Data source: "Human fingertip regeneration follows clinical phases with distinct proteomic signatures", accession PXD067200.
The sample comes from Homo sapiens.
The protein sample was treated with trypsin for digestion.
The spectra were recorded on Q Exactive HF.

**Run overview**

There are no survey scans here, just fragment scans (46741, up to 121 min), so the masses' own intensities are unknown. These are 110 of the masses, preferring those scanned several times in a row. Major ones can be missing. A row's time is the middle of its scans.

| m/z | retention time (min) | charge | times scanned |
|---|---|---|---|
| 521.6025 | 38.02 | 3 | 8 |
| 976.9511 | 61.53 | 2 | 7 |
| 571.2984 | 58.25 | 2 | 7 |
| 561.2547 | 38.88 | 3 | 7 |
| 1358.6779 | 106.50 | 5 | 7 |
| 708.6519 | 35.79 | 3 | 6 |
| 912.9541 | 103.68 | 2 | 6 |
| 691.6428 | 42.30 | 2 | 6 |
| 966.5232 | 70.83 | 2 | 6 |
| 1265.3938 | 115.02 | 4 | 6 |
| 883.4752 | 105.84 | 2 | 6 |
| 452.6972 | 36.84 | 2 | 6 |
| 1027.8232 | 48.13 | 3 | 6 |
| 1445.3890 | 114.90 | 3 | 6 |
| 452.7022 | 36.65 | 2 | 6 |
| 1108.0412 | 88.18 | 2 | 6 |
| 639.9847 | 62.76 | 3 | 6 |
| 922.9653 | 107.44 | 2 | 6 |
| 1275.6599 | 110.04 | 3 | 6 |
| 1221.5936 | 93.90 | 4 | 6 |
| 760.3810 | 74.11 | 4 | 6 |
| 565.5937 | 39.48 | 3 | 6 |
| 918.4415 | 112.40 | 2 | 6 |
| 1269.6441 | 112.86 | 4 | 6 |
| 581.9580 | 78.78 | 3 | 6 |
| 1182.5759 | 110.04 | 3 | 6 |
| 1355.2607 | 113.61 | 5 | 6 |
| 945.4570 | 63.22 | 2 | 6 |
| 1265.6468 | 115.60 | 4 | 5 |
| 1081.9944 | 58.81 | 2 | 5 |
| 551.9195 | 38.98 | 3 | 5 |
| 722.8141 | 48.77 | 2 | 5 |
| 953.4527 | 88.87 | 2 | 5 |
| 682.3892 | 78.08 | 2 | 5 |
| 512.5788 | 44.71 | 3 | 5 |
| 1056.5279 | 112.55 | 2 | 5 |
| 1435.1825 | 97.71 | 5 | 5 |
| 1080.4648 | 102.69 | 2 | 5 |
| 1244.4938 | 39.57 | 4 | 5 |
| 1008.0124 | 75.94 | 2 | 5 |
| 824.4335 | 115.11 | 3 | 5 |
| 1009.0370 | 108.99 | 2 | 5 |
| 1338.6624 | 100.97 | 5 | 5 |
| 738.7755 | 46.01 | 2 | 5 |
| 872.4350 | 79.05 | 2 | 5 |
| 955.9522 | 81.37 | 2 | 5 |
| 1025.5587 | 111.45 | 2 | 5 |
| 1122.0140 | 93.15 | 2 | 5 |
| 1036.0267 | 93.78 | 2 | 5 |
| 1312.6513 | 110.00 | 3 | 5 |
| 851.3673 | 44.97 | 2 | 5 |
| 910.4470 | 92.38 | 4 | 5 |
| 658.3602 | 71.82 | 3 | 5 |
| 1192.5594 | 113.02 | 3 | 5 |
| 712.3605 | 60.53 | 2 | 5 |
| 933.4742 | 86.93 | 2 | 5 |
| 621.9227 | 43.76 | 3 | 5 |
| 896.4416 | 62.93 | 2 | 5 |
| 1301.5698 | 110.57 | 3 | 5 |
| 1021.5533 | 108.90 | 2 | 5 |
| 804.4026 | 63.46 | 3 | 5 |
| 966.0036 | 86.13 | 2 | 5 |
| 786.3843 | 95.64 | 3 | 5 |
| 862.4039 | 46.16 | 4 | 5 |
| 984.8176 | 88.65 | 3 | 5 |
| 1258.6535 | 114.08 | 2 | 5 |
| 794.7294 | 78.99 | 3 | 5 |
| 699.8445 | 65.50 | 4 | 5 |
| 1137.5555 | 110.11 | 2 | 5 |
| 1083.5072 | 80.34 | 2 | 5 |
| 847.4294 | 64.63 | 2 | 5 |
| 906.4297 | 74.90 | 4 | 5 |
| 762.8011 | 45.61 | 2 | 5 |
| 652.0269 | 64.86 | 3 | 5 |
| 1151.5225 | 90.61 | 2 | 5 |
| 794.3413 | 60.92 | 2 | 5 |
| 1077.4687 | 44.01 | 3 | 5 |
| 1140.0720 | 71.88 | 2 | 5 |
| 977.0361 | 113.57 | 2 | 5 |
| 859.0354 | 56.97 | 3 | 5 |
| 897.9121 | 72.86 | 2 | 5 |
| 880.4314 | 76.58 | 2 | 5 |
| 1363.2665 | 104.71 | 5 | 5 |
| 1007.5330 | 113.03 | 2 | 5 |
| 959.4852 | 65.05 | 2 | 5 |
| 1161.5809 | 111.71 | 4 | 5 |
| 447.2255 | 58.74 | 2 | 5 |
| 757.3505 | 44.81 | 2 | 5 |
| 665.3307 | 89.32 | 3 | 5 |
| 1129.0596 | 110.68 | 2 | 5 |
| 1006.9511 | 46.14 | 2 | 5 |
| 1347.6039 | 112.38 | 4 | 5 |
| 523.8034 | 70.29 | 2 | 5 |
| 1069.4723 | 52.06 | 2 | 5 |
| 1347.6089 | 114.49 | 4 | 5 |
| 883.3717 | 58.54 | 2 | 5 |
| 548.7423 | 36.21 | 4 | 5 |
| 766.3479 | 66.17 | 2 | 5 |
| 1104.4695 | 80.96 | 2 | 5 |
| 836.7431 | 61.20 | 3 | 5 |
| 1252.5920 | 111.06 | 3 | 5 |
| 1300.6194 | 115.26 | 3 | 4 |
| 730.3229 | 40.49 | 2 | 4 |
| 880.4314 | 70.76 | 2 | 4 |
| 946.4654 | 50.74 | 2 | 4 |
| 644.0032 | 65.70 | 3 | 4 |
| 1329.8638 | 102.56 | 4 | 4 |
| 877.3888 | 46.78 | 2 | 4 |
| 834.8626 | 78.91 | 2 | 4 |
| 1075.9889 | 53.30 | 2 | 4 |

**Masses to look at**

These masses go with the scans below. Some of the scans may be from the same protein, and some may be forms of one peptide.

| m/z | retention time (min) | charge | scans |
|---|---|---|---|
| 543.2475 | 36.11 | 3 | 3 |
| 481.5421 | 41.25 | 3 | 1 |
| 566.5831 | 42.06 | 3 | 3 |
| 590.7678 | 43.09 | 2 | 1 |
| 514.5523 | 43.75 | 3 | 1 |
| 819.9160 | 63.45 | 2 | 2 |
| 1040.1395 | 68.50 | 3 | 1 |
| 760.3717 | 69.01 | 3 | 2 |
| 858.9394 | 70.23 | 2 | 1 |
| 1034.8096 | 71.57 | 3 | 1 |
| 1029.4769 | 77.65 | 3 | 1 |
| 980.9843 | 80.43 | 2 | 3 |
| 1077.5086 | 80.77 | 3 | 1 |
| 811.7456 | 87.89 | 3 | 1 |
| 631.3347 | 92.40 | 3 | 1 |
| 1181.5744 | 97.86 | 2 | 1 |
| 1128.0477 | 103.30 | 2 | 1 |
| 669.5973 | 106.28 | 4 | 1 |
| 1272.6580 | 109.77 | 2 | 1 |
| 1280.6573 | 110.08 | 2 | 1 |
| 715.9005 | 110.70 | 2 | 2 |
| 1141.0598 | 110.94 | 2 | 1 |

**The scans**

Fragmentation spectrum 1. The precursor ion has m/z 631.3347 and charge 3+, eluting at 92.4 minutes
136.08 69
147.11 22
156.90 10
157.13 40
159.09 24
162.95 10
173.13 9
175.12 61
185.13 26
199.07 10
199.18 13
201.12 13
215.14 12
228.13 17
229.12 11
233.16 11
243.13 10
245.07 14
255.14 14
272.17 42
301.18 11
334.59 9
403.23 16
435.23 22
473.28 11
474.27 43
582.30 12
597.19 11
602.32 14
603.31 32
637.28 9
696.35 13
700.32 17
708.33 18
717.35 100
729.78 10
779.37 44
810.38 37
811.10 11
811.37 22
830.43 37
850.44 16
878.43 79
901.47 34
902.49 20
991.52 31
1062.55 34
Ranked matches: {"DEAALHAAVIAINEAIDR": "high"}
Protein: Ras GTPase-activating-like protein IQGAP1 (IQGAP1, P46940)
Assignments: 157.13 AL-CO internal; 175.12 y1; 185.13 AL internal; 201.12 ID-CO internal; 228.13 IN internal; 229.12 ID internal; 245.07 b2; 403.23 y3; 474.27 y4; 603.31 y5; 700.32 y6-NH3; 708.33 b7; 717.35 y6; 779.37 b8; 830.43 y7; 850.44 b17-H2O²⁺; 878.43 b9; 901.47 y8; 991.52 b10; 1062.55 b11

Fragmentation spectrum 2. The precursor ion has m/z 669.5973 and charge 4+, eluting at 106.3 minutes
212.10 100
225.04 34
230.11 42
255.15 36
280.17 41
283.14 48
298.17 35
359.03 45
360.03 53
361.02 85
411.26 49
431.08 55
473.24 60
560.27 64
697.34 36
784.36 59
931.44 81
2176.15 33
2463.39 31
Ranked matches: {"AASAPSILIHFINM[Oxidation]FLFSHSPSNR via the M+2 peak": "medium", "AASAPSILIH[Oxidation]FINMFLFSHSPSNR via the M+2 peak": "very low"}
Protein: V-type proton ATPase 116 kDa subunit a 3 (TCIRG1, Q13488)
Assignments (top candidate): 212.10 b3-H2O; 230.11 b3; 280.17 PSI-H2O internal; 283.14 b4-H2O; 298.17 PSI internal; 411.26 PSIL internal; 473.24 y4; 560.27 y5; 697.34 y6; 784.36 y7; 931.44 y8

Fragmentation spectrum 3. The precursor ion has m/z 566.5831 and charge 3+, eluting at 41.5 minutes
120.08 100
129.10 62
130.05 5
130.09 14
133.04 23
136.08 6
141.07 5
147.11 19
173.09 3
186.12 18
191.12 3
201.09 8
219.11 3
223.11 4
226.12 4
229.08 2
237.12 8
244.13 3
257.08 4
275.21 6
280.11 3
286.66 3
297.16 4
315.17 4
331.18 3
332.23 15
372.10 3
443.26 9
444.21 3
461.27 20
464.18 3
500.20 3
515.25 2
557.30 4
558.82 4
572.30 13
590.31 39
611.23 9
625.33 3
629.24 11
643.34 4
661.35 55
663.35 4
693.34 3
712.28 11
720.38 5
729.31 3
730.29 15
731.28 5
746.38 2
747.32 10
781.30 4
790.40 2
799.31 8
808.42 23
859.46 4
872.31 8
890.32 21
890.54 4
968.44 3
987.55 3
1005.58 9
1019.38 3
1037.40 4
Ranked matches: not identified

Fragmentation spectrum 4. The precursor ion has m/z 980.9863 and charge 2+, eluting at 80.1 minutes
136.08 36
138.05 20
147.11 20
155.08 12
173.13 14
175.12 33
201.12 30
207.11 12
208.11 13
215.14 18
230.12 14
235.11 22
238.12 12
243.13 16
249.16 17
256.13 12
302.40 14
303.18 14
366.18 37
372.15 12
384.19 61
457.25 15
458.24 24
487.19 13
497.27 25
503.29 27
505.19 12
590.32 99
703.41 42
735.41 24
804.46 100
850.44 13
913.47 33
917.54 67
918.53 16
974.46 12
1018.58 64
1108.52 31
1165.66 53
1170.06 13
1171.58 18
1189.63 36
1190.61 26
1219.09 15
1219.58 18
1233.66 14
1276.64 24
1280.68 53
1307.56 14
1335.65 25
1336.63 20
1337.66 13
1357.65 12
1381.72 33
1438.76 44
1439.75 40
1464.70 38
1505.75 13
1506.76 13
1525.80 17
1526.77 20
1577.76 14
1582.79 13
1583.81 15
Ranked matches: {"[Delta:H(2)C(2)]-AGTQIENIEEDFRDGLK": "fairly high"}
Protein: Alpha-actinin-1 (ACTN1, P12814)
Assignments: 147.11 y1; 155.08 b2; 238.12 b3-H2O; 256.13 b3; 366.18 b4-H2O; 384.19 b4; 497.27 b5; 735.41 y6; 850.44 y7; 1108.52 y9; 1335.65 y11; 1464.70 y12; 1577.76 y13

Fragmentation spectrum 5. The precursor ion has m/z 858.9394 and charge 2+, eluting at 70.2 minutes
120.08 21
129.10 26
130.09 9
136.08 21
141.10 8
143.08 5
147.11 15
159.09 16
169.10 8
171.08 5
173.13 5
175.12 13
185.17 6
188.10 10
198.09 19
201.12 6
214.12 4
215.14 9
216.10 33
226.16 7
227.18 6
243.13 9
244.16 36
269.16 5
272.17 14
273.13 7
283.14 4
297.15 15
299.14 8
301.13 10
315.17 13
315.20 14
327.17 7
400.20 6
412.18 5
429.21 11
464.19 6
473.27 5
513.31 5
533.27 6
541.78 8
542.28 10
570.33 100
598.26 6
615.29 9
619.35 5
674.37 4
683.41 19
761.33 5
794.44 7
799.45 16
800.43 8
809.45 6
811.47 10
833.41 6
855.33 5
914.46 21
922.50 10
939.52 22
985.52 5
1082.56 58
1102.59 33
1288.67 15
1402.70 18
Ranked matches: {"NTVNWYQQLPGTAPK": "high"}
Protein: Immunoglobulin lambda variable 1-44 (IGLV1-44, P01699)
Assignments: 129.10 y1-H2O; 130.09 y1-NH3; 136.08 imm Y; 141.10 AP-CO internal; 147.11 y1; 159.09 imm W; 169.10 AP internal; 173.13 TV-CO internal; 188.10 a2; 198.09 b2-H2O; 201.12 TV internal; 214.12 VN internal; 216.10 b2; 226.16 y2-H2O; 244.16 y2; 273.13 NW-CO internal; 297.15 b3-H2O; 301.13 NW internal; 315.20 y3; 327.17 PGTA internal; 400.20 VNW internal; 412.18 b4-NH3; 429.21 b4; 464.19 NWY internal; 473.27 y5; 533.27 YQQL internal; 570.33 y6; 598.26 b5-NH3; 615.29 b5; 683.41 y7; 761.33 b6-NH3; 794.44 y8-NH3; 811.47 y8; 922.50 y9-NH3; 939.52 y9; 1102.59 y10; 1288.67 y11; 1402.70 y12

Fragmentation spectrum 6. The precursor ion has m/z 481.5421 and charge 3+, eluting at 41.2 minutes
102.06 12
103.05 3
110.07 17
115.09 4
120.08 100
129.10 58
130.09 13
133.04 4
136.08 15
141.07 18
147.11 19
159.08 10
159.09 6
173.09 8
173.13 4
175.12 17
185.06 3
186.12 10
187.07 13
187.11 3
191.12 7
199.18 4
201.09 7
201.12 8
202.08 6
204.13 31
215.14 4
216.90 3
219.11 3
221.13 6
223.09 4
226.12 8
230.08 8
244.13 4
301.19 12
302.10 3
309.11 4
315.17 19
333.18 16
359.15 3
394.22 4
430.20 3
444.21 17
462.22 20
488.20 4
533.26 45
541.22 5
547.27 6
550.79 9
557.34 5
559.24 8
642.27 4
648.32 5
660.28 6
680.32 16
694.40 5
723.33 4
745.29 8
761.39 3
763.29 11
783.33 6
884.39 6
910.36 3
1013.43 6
Ranked matches: {"ADDKETCFAEEGK": "high"}
Protein: Albumin (ALB, P02768)
Assignments: 102.06 imm E; 120.08 imm F; 129.10 y1-H2O; 130.09 y1-NH3; 147.11 y1; 159.08 a2; 173.09 AE-CO internal; 186.12 y2-H2O; 187.07 b2; 187.11 y2-NH3; 191.12 FA-CO internal; 201.09 AE internal; 204.13 y2; 219.11 FA internal; 244.13 DK internal; 302.10 b3; 315.17 y3-H2O; 333.18 y3; 430.20 b4; 444.21 y4-H2O; 462.22 y4; 488.20 DDKE internal; 533.26 y5; 541.22 b5-H2O; 559.24 b5; 642.27 b6-H2O; 660.28 b6; 680.32 y6; 745.29 b7-H2O; 763.29 b7; 783.33 y7; 884.39 y8; 910.36 b8; 1013.43 y9

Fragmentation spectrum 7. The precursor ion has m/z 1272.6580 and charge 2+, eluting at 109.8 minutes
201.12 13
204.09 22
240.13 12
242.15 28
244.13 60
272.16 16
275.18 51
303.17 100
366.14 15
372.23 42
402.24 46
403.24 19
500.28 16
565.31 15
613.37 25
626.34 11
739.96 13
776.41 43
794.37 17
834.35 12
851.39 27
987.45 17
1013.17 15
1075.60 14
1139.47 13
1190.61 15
Ranked matches: {"[Delta:H(2)C(2)]-LYVYNDGYLLNYDLSVLQKPQ": "low"}
Protein: Olfactomedin-4 (OLFM4, Q6UX06), if the peptide is right
Assignments: 201.12 LS internal; 242.15 LQ internal; 244.13 y2; 275.18 a2; 303.17 b2; 372.23 y3; 402.24 b3; 500.28 y4; 565.31 b4; 613.37 y5; 794.37 b6; 851.39 b7; 1190.61 b20-H2O²⁺

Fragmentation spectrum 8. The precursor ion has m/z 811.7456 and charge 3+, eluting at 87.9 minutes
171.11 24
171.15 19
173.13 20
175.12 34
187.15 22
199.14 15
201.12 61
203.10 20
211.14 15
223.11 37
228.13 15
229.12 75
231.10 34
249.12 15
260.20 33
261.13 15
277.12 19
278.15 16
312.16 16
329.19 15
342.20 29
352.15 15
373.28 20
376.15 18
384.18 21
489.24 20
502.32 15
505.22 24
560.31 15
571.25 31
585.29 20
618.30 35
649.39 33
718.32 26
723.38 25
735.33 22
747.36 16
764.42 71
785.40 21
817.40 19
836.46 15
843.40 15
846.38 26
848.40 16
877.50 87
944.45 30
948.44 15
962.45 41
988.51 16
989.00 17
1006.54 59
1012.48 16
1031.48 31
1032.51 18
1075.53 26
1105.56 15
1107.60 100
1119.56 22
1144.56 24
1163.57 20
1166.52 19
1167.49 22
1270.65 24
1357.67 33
Ranked matches: {"IDIM[Oxidation]EKDTISYTELDFELIK via the M+1 peak": "high"}
Protein: Olfactomedin-4 (OLFM4, Q6UX06)
Assignments: 187.15 y3²⁺; 201.12 a2; 203.10 TE-CO internal; 229.12 b2; 231.10 TE internal; 249.12 FE-CO internal; 260.20 y2; 261.13 IM[Oxidation] internal; 277.12 FE internal; 342.20 b3; 352.15 SYT internal; 373.28 y3; 376.15 DIM[Oxidation] internal; 489.24 b4; 502.32 y4; 649.39 y5; 764.42 y6; 843.40 b7-H2O; 877.50 y7; 944.45 b8-H2O; 962.45 b8; 1006.54 y8; 1075.53 b9; 1107.60 y9; 1144.56 b10-H2O; 1270.65 y10; 1357.67 y11

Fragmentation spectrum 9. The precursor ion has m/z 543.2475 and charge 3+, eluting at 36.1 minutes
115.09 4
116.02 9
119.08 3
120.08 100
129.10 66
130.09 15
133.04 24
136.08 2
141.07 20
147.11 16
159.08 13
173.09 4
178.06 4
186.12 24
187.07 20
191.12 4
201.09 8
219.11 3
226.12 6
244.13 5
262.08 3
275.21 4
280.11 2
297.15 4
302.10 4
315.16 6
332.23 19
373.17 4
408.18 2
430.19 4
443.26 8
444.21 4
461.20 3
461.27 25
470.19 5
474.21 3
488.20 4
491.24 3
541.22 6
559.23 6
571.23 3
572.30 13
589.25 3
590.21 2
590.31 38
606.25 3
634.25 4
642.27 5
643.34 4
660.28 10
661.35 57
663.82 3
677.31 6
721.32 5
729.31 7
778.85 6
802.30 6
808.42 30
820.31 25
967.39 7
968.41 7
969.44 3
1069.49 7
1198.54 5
Relative to scan 6, this peptide measures about 185.12 Da heavier. Recurring here: that scan's b2, b3, b4, b5, b6 and y1. Shifted by that mass: that scan's y8 to 1069.49 (y9 here), y9 to 1198.54 (y10 here).
Ranked matches: {"ADDKETC[Carbamidomethyl]FAEEGKK": "high"}
Protein: Albumin (ALB, P02768)
Assignments: 120.08 imm F; 129.10 y1-H2O; 130.09 y1-NH3; 133.04 imm C(cam); 147.11 y1; 159.08 a2; 173.09 AE-CO internal; 186.12 GK internal; 187.07 b2; 191.12 FA-CO internal; 201.09 AE internal; 219.11 FA internal; 244.13 DK internal; 262.08 TC[Carbamidomethyl] internal; 275.21 y2; 297.15 EGK-H2O internal; 302.10 b3; 315.16 EGK internal; 332.23 y3; 430.19 b4; 443.26 y4-H2O; 444.21 EEGK internal; 461.27 y4; 474.21 DKET internal; 488.20 DDKE internal; 541.22 b5-H2O; 559.23 b5; 572.30 y5-H2O; 590.31 y5; 642.27 b6-H2O; 643.34 y6-H2O; 660.28 b6; 661.35 y6; 663.82 y11²⁺; 721.32 y12²⁺; 778.85 y13²⁺; 802.30 b7-H2O; 808.42 y7; 820.31 b7; 967.39 b8; 1069.49 y9; 1198.54 y10

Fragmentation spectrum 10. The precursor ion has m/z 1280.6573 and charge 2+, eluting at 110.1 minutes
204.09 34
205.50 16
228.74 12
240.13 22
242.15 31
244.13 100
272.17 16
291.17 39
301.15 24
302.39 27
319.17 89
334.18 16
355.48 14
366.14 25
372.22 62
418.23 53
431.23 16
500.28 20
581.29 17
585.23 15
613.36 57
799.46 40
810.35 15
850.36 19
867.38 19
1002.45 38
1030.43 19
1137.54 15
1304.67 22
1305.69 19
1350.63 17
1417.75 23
Ranked matches: {"[Acetyl]-LYVYNDGYLLNYDLSVLQKPQ": "fairly high"}
Protein: Olfactomedin-4 (OLFM4, Q6UX06)
Assignments: 242.15 LQ internal; 244.13 y2; 291.17 a2; 301.15 b2-H2O; 319.17 b2; 334.18 GYL internal; 372.22 y3; 418.23 b3; 500.28 y4; 581.29 b4; 613.36 y5; 799.46 y7; 810.35 b6; 850.36 b7-NH3; 867.38 b7; 1002.45 a8; 1030.43 b8; 1304.67 y11; 1417.75 y12

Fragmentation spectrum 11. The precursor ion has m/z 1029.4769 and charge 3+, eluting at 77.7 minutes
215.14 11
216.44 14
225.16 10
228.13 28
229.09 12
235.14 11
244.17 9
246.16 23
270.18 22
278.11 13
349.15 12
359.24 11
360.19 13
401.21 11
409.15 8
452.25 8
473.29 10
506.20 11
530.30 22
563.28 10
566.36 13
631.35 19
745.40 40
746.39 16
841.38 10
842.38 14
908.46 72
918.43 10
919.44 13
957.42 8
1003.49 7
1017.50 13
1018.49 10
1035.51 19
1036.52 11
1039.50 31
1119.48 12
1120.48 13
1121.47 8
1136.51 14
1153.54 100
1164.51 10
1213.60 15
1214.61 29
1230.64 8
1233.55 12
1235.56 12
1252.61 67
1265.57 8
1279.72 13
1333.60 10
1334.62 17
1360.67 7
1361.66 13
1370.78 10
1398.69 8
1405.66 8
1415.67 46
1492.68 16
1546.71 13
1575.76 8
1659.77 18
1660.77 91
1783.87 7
Ranked matches: {"ITYGQGSGTAVYNNNMYVNMYNTGNIAR": "high"}
Protein: Olfactomedin-4 (OLFM4, Q6UX06)
Assignments: 215.14 b2; 228.13 NI internal; 229.09 NN internal; 246.16 y2; 278.11 YN internal; 349.15 YGQ internal; 359.24 y3; 360.19 b3-H2O; 409.15 NMY internal; 473.29 y4; 506.20 YNNN internal; 530.30 y5; 563.28 b5; 631.35 y6; 745.40 y7; 908.46 y8; 918.43 b10-H2O; 1017.50 b11-H2O; 1018.49 b11-NH3; 1035.51 b11; 1039.50 y9; 1136.51 y10-NH3; 1153.54 y10; 1235.56 y11-NH3; 1252.61 y11; 1415.67 y12; 1546.71 y13; 1660.77 y14

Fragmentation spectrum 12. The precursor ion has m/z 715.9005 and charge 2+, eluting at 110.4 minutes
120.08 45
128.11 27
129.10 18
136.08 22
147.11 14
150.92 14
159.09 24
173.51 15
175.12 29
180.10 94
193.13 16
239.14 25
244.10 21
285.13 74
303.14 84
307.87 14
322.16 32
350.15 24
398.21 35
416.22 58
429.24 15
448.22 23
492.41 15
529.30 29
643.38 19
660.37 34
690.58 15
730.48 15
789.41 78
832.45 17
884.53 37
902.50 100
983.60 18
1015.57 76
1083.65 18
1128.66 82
Ranked matches: {"[Acetyl]-LM[Oxidation]LLLEVISGER": "fairly high"}
Protein: Alpha-actinin-1 (ACTN1, P12814) (or a close relative)
Assignments: 128.11 a1; 175.12 y1; 239.14 b2-CH4SO; 285.13 b2-H2O; 303.14 b2; 398.21 b3-H2O; 416.22 b3; 448.22 y4; 529.30 b4; 660.37 y6; 789.41 y7; 902.50 y8; 983.60 b8; 1015.57 y9; 1128.66 y10

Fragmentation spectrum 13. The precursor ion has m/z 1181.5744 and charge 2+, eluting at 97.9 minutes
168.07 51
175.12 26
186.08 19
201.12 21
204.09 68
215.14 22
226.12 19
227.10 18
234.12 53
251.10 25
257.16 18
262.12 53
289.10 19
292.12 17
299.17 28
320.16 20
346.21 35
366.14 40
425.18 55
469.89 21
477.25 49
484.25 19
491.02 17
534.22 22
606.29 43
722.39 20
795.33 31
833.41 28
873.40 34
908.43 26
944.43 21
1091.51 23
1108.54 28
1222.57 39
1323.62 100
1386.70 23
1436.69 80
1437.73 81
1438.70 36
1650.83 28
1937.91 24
Ranked matches: {"NFYSAETILTNFQNLEMAQK": "high"}
Protein: Serpin A12 (SERPINA12, Q8IW75)
Assignments: 215.14 TI internal; 234.12 a2; 251.10 YS internal; 257.16 y2-H2O; 262.12 b2; 346.21 y3; 425.18 b3; 477.25 y4; 606.29 y5; 795.33 b7-H2O; 833.41 y7; 908.43 b8-H2O; 944.43 y8-NH3; 1091.51 y9-NH3; 1108.54 y9; 1222.57 y10; 1323.62 y11; 1436.69 y12; 1650.83 y14; 1937.91 y17

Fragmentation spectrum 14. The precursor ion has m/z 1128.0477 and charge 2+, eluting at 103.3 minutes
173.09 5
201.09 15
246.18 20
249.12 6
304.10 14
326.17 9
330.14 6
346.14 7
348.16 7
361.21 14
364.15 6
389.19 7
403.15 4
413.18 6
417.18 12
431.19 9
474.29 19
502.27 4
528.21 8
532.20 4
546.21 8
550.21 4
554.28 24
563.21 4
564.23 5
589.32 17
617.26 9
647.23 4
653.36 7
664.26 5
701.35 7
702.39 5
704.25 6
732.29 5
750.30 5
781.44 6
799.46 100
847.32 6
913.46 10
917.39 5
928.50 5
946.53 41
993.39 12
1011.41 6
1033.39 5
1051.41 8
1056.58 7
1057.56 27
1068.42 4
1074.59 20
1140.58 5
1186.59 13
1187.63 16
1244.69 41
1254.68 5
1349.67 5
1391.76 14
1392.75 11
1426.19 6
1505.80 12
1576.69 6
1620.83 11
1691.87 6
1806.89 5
Ranked matches: {"EAFTDADNFGIQFPLDLDVK": "high"}
Protein: Phospholipid scramblase 1 (PLSCR1, O15162)
Assignments: 173.09 a2; 201.09 b2; 246.18 y2; 249.12 FT internal; 326.17 PLD internal; 330.14 b3-H2O; 346.14 FTD-H2O internal; 348.16 b3; 361.21 y3; 364.15 FTD internal; 403.15 TDAD internal; 431.19 b4-H2O; 474.29 y4; 546.21 b5-H2O; 554.28 PLDLD internal; 564.23 b5; 589.32 y5; 617.26 b6-H2O; 653.36 PLDLDV internal; 732.29 b7-H2O; 750.30 b7; 781.44 y7-H2O; 799.46 y7; 847.32 b8-NH3; 928.50 y8-H2O; 946.53 y8; 993.39 b9-H2O; 1011.41 b9; 1051.41 b10-NH3; 1056.58 y9-H2O; 1057.56 y9-NH3; 1068.42 b10; 1074.59 y9; 1244.69 y11; 1391.76 y12; 1505.80 y13; 1620.83 y14; 1691.87 y15; 1806.89 y16

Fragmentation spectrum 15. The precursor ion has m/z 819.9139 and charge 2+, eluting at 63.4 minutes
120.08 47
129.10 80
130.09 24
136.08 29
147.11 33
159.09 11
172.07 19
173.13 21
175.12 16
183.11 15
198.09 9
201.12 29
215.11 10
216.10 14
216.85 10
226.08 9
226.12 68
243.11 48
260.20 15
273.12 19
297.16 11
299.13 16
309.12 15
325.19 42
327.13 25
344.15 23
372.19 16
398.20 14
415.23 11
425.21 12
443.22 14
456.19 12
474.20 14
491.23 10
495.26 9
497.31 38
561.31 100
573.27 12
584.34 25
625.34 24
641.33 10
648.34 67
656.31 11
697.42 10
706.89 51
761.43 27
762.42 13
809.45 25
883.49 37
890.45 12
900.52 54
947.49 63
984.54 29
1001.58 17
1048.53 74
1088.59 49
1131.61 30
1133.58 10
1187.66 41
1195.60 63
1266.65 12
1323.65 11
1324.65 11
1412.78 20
Ranked matches: unknown
Several fragments fit a peptide of similar m/z: VTNGAFTGEISPGM[Oxidation]IK (2+, m/z 819.42): 147.11 y1; 201.12 b2; 260.20 y2; 372.19 b4; 443.22 b5; 561.31 y5; 648.34 y6; 947.49 y9; 1048.53 y10; 1195.60 y11; 1266.65 y12

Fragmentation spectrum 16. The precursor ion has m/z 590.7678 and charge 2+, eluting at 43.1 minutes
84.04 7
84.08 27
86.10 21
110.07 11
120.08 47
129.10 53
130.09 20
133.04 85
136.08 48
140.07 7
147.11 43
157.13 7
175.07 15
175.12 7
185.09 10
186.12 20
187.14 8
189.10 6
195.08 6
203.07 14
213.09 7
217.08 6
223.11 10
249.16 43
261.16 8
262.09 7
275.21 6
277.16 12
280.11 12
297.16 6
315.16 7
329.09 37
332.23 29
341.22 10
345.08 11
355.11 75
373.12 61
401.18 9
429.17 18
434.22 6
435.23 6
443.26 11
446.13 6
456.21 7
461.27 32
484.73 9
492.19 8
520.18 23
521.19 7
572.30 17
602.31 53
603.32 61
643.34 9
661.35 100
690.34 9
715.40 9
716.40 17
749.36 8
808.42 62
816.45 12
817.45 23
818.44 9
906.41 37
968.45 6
Relative to scan 9, this peptide measures about 447.20 Da lighter. Shared peaks include scan 9's y1, y2, y3, y4, y6 and y7. Moved by the same mass: scan 9's b6 to 213.09 (b2 here), b7 to 373.12 (b3 here).
Ranked matches: {"ET[Dehydrated]C[Carbamidomethyl]FAEEGKK": "medium", "E[Dehydrated]TC[Carbamidomethyl]FAEEGKK": "very low"}
Protein: Albumin (ALB, P02768)
Assignments (top candidate): 84.04 imm E-H2O; 84.08 imm K-NH3; 120.08 imm F; 129.10 y1-H2O; 130.09 y1-NH3; 133.04 imm C(cam); 147.11 y1; 185.09 a2; 186.12 GK internal; 195.08 b2-H2O; 213.09 b2; 275.21 y2; 297.16 EGK-H2O internal; 315.16 EGK internal; 332.23 y3; 355.11 b3-H2O; 373.12 b3; 443.26 y4-H2O; 461.27 y4; 484.73 y8²⁺; 572.30 y5-H2O; 643.34 y6-H2O; 661.35 y6; 808.42 y7; 968.45 y8

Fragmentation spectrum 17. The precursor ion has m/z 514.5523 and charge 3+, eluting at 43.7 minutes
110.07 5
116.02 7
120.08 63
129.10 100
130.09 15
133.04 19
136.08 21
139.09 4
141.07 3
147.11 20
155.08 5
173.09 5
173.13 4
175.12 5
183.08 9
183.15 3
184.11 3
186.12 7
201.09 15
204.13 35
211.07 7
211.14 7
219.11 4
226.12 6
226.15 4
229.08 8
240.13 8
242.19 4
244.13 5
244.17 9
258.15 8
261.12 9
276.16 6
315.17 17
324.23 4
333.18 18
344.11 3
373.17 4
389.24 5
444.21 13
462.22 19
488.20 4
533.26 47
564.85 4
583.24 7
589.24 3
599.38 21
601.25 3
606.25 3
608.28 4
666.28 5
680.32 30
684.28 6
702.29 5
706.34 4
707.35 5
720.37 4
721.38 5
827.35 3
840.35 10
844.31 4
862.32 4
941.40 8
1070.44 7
Compared with scan 6, the neutral mass is about 99.03 Da heavier. Shared peaks include that scan's y1, y2, y3, y4, y5 and y6. Moved by the same mass: scan 6's b7 to 862.32.
Ranked matches: {"[Acetyl]-ADDKETC[Carbamidomethyl]FAEEGK": "fairly high"}
Protein: Albumin (ALB, P02768)
Assignments: 120.08 imm F; 129.10 y1-H2O; 130.09 y1-NH3; 133.04 imm C(cam); 147.11 y1; 186.12 y2-H2O; 201.09 a2; 204.13 y2; 211.07 b2-H2O; 219.11 FA internal; 229.08 b2; 240.13 KE-H2O internal; 258.15 KE internal; 315.17 y3-H2O; 333.18 y3; 344.11 b3; 373.17 DKE internal; 444.21 y4-H2O; 462.22 y4; 488.20 DDKE internal; 533.26 y5; 583.24 b5-H2O; 601.25 b5; 680.32 y6; 684.28 b6-H2O; 702.29 b6; 840.35 y7; 844.31 b7-H2O; 862.32 b7; 941.40 y8; 1070.44 y9

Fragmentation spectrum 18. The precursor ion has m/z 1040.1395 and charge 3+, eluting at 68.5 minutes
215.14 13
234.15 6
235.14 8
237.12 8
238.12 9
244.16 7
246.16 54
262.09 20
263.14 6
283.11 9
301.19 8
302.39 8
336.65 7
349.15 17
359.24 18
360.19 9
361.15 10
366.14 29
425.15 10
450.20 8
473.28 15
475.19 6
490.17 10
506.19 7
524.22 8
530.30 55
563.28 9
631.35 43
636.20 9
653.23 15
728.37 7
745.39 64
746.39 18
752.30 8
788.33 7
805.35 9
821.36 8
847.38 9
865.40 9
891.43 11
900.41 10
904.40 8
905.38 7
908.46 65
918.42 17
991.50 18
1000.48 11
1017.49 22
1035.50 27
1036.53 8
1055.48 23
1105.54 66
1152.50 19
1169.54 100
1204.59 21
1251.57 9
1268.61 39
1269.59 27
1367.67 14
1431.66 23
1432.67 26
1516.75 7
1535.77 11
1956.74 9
Relative to scan 11, this peptide measures about 31.99 Da heavier. Shared peaks include scan 11's b11, y2, y3, y4, y5, y6, y7 and y8.
Ranked matches: {"ITYGQGSGTAVYNNNM[Oxidation]YVNM[Oxidation]YNTGNIAR": "high"}
Protein: Olfactomedin-4 (OLFM4, Q6UX06)
Assignments: 215.14 b2; 246.16 y2; 262.09 NM[Oxidation] internal; 349.15 YGQ internal; 359.24 y3; 360.19 b3-H2O; 361.15 VNM[Oxidation] internal; 425.15 NM[Oxidation]Y internal; 450.20 TYGQ internal; 473.28 y4; 490.17 NNNM[Oxidation] internal; 506.19 YNNN internal; 524.22 NM[Oxidation]YV internal; 530.30 y5; 563.28 b5; 631.35 y6; 728.37 y7-NH3; 745.39 y7; 847.38 b9-H2O; 865.40 b9; 891.43 y8-NH3; 908.46 y8; 918.42 b10-H2O; 991.50 y9-CH4SO; 1017.49 b11-H2O; 1035.50 b11; 1055.48 y9; 1105.54 y10-CH4SO; 1152.50 y10-NH3; 1169.54 y10; 1251.57 y11-NH3; 1268.61 y11; 1367.67 y12-CH4SO; 1431.66 y12; 1432.67 y12+i

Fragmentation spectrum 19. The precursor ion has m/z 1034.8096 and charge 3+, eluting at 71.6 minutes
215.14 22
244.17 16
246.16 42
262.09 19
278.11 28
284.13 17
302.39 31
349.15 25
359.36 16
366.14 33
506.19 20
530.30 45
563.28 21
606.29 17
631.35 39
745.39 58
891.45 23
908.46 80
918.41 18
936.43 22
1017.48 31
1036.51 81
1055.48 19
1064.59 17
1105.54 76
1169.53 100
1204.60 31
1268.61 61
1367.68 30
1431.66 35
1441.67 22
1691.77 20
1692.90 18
Relative to scan 18, the neutral mass is about 15.99 Da lighter. Recurring here: that scan's y5, y6, y7, y8, y9, y10, y11 and y12.
Ranked matches: {"ITYGQGSGTAVYNNNMYVNM[Oxidation]YNTGNIAR": "fairly high"}
Protein: Olfactomedin-4 (OLFM4, Q6UX06)
Assignments: 215.14 b2; 246.16 y2; 262.09 NM[Oxidation] internal; 278.11 YN internal; 349.15 YGQ internal; 506.19 YNNN internal; 530.30 y5; 563.28 b5; 631.35 y6; 745.39 y7; 908.46 y8; 936.43 b10; 1017.48 b11-H2O; 1055.48 y9; 1105.54 y10-CH4SO; 1169.53 y10; 1204.60 y11-CH4SO; 1268.61 y11; 1431.66 y12

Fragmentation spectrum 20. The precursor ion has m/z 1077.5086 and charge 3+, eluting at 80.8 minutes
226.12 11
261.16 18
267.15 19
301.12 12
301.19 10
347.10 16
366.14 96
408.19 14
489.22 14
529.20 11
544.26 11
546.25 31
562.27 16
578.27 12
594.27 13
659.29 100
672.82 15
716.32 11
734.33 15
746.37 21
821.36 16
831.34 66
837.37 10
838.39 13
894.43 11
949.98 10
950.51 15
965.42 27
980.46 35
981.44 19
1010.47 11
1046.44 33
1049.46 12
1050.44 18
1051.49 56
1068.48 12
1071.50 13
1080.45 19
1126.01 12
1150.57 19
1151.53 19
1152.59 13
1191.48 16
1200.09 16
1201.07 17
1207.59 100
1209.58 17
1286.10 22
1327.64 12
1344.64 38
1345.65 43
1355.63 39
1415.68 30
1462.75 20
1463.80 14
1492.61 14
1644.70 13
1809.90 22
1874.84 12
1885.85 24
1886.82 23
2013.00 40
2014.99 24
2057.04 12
Ranked matches: unassigned

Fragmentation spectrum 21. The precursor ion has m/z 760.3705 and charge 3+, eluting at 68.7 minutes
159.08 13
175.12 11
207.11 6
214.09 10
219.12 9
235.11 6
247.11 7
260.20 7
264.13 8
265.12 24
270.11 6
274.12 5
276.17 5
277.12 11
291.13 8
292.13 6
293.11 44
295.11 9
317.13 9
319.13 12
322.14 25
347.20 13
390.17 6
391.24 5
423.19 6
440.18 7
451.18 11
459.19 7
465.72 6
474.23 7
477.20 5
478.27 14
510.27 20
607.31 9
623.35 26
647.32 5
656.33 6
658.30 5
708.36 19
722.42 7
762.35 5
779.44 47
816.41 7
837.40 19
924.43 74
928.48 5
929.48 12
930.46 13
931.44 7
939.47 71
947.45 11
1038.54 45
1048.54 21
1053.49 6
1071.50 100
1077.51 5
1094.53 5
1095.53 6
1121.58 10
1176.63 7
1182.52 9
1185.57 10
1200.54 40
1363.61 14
Ranked matches: {"QYKPSASNAFM[Oxidation]VC[Carbamidomethyl]GVLYATR": "high"}
Protein: Olfactomedin-4 (OLFM4, Q6UX06)
Assignments: 175.12 y1; 264.13 a2; 274.12 b2-H2O; 276.17 y2; 317.13 VC[Carbamidomethyl]G internal; 347.20 y3; 465.72 b9-NH3²⁺; 474.23 b9²⁺; 510.27 y4; 623.35 y5; 722.42 y6; 779.44 y7; 939.47 y8; 1038.54 y9; 1094.53 b10; 1095.53 b10+i; 1121.58 y10-CH4SO; 1185.57 y10

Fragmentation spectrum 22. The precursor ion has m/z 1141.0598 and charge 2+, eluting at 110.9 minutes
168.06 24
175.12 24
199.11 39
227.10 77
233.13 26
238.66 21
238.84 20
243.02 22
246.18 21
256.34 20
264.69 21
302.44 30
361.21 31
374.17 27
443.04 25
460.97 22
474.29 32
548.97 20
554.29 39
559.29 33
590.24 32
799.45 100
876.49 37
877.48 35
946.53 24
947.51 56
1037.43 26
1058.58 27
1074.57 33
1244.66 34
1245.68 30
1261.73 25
Against scan 14, the neutral mass is about 26.02 Da heavier. Recurring here: scan 14's y2, y3, y4, y7, y8 and y9. Shifted by that mass: scan 14's b3 to 374.17, b5 to 590.24, b9 to 1037.43.
Ranked matches: {"[Delta:H(2)C(2)]-EAFTDADNFGIQFPLDLDVK": "fairly high"}
Protein: Phospholipid scramblase 1 (PLSCR1, O15162)
Assignments: 199.11 a2; 227.10 b2; 246.18 y2; 361.21 y3; 374.17 b3; 474.29 y4; 554.29 PLDLD internal; 590.24 b5; 799.45 y7; 946.53 y8; 1037.43 b9; 1074.57 y9

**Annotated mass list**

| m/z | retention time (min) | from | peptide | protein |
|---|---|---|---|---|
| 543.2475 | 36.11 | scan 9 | ADDKETC[Carbamidomethyl]FAEEGKK | ALB |
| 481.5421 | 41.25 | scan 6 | ADDKETCFAEEGK | ALB |
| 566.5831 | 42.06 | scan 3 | unlabelled | - |
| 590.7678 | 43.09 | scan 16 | ET[Dehydrated]C[Carbamidomethyl]FAEEGKK (site uncertain) | ALB |
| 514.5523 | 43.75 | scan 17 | [Acetyl]-ADDKETC[Carbamidomethyl]FAEEGK | ALB |
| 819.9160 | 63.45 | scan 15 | unlabelled | - |
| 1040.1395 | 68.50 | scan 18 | ITYGQGSGTAVYNNNM[Oxidation]YVNM[Oxidation]YNTGNIAR | OLFM4 |
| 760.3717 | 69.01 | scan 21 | QYKPSASNAFM[Oxidation]VC[Carbamidomethyl]GVLYATR | OLFM4 |
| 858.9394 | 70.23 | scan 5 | NTVNWYQQLPGTAPK | IGLV1-44 |
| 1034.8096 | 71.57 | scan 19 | ITYGQGSGTAVYNNNMYVNM[Oxidation]YNTGNIAR | OLFM4 |
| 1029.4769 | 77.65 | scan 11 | ITYGQGSGTAVYNNNMYVNMYNTGNIAR | OLFM4 |
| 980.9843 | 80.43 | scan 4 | [Delta:H(2)C(2)]-AGTQIENIEEDFRDGLK | ACTN1 |
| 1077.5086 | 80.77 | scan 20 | unlabelled | - |
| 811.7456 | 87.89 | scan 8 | IDIM[Oxidation]EKDTISYTELDFELIK via the M+1 peak | OLFM4 |
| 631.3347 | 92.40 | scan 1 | DEAALHAAVIAINEAIDR | IQGAP1 |
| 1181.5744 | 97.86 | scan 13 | NFYSAETILTNFQNLEMAQK | SERPINA12 |
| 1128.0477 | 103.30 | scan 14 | EAFTDADNFGIQFPLDLDVK | PLSCR1 |
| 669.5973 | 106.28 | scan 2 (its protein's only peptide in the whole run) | AASAPSILIHFINM[Oxidation]FLFSHSPSNR via the M+2 peak (site uncertain) | TCIRG1 (rests on one peptide) |
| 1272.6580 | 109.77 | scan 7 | [Delta:H(2)C(2)]-LYVYNDGYLLNYDLSVLQKPQ (only a guess) | OLFM4, if the peptide is right |
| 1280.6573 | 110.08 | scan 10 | [Acetyl]-LYVYNDGYLLNYDLSVLQKPQ | OLFM4 |
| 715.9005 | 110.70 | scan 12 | [Acetyl]-LM[Oxidation]LLLEVISGER | ACTN1 (or a close relative) |
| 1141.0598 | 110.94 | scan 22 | [Delta:H(2)C(2)]-EAFTDADNFGIQFPLDLDVK | PLSCR1 |

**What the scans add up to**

- Scans 4 and 12: 2 peptides of Alpha-actinin-1 (ACTN1, P12814). These scans cover residues 48-76 of its 892 residues. 1 of the peptides could also come from a close relative.
- Scans 6, 9, 16 and 17: 3 peptides of Albumin (ALB, P02768). These scans cover residues 585-598 of its 609 residues.
- Scans 8, 10, 11, 18, 19 and 21: 4 peptides of Olfactomedin-4 (OLFM4, Q6UX06). These scans cover residues 141-160, 323-350, 425-444 and 490-510 of its 510 residues. Scan 7 may belong here too.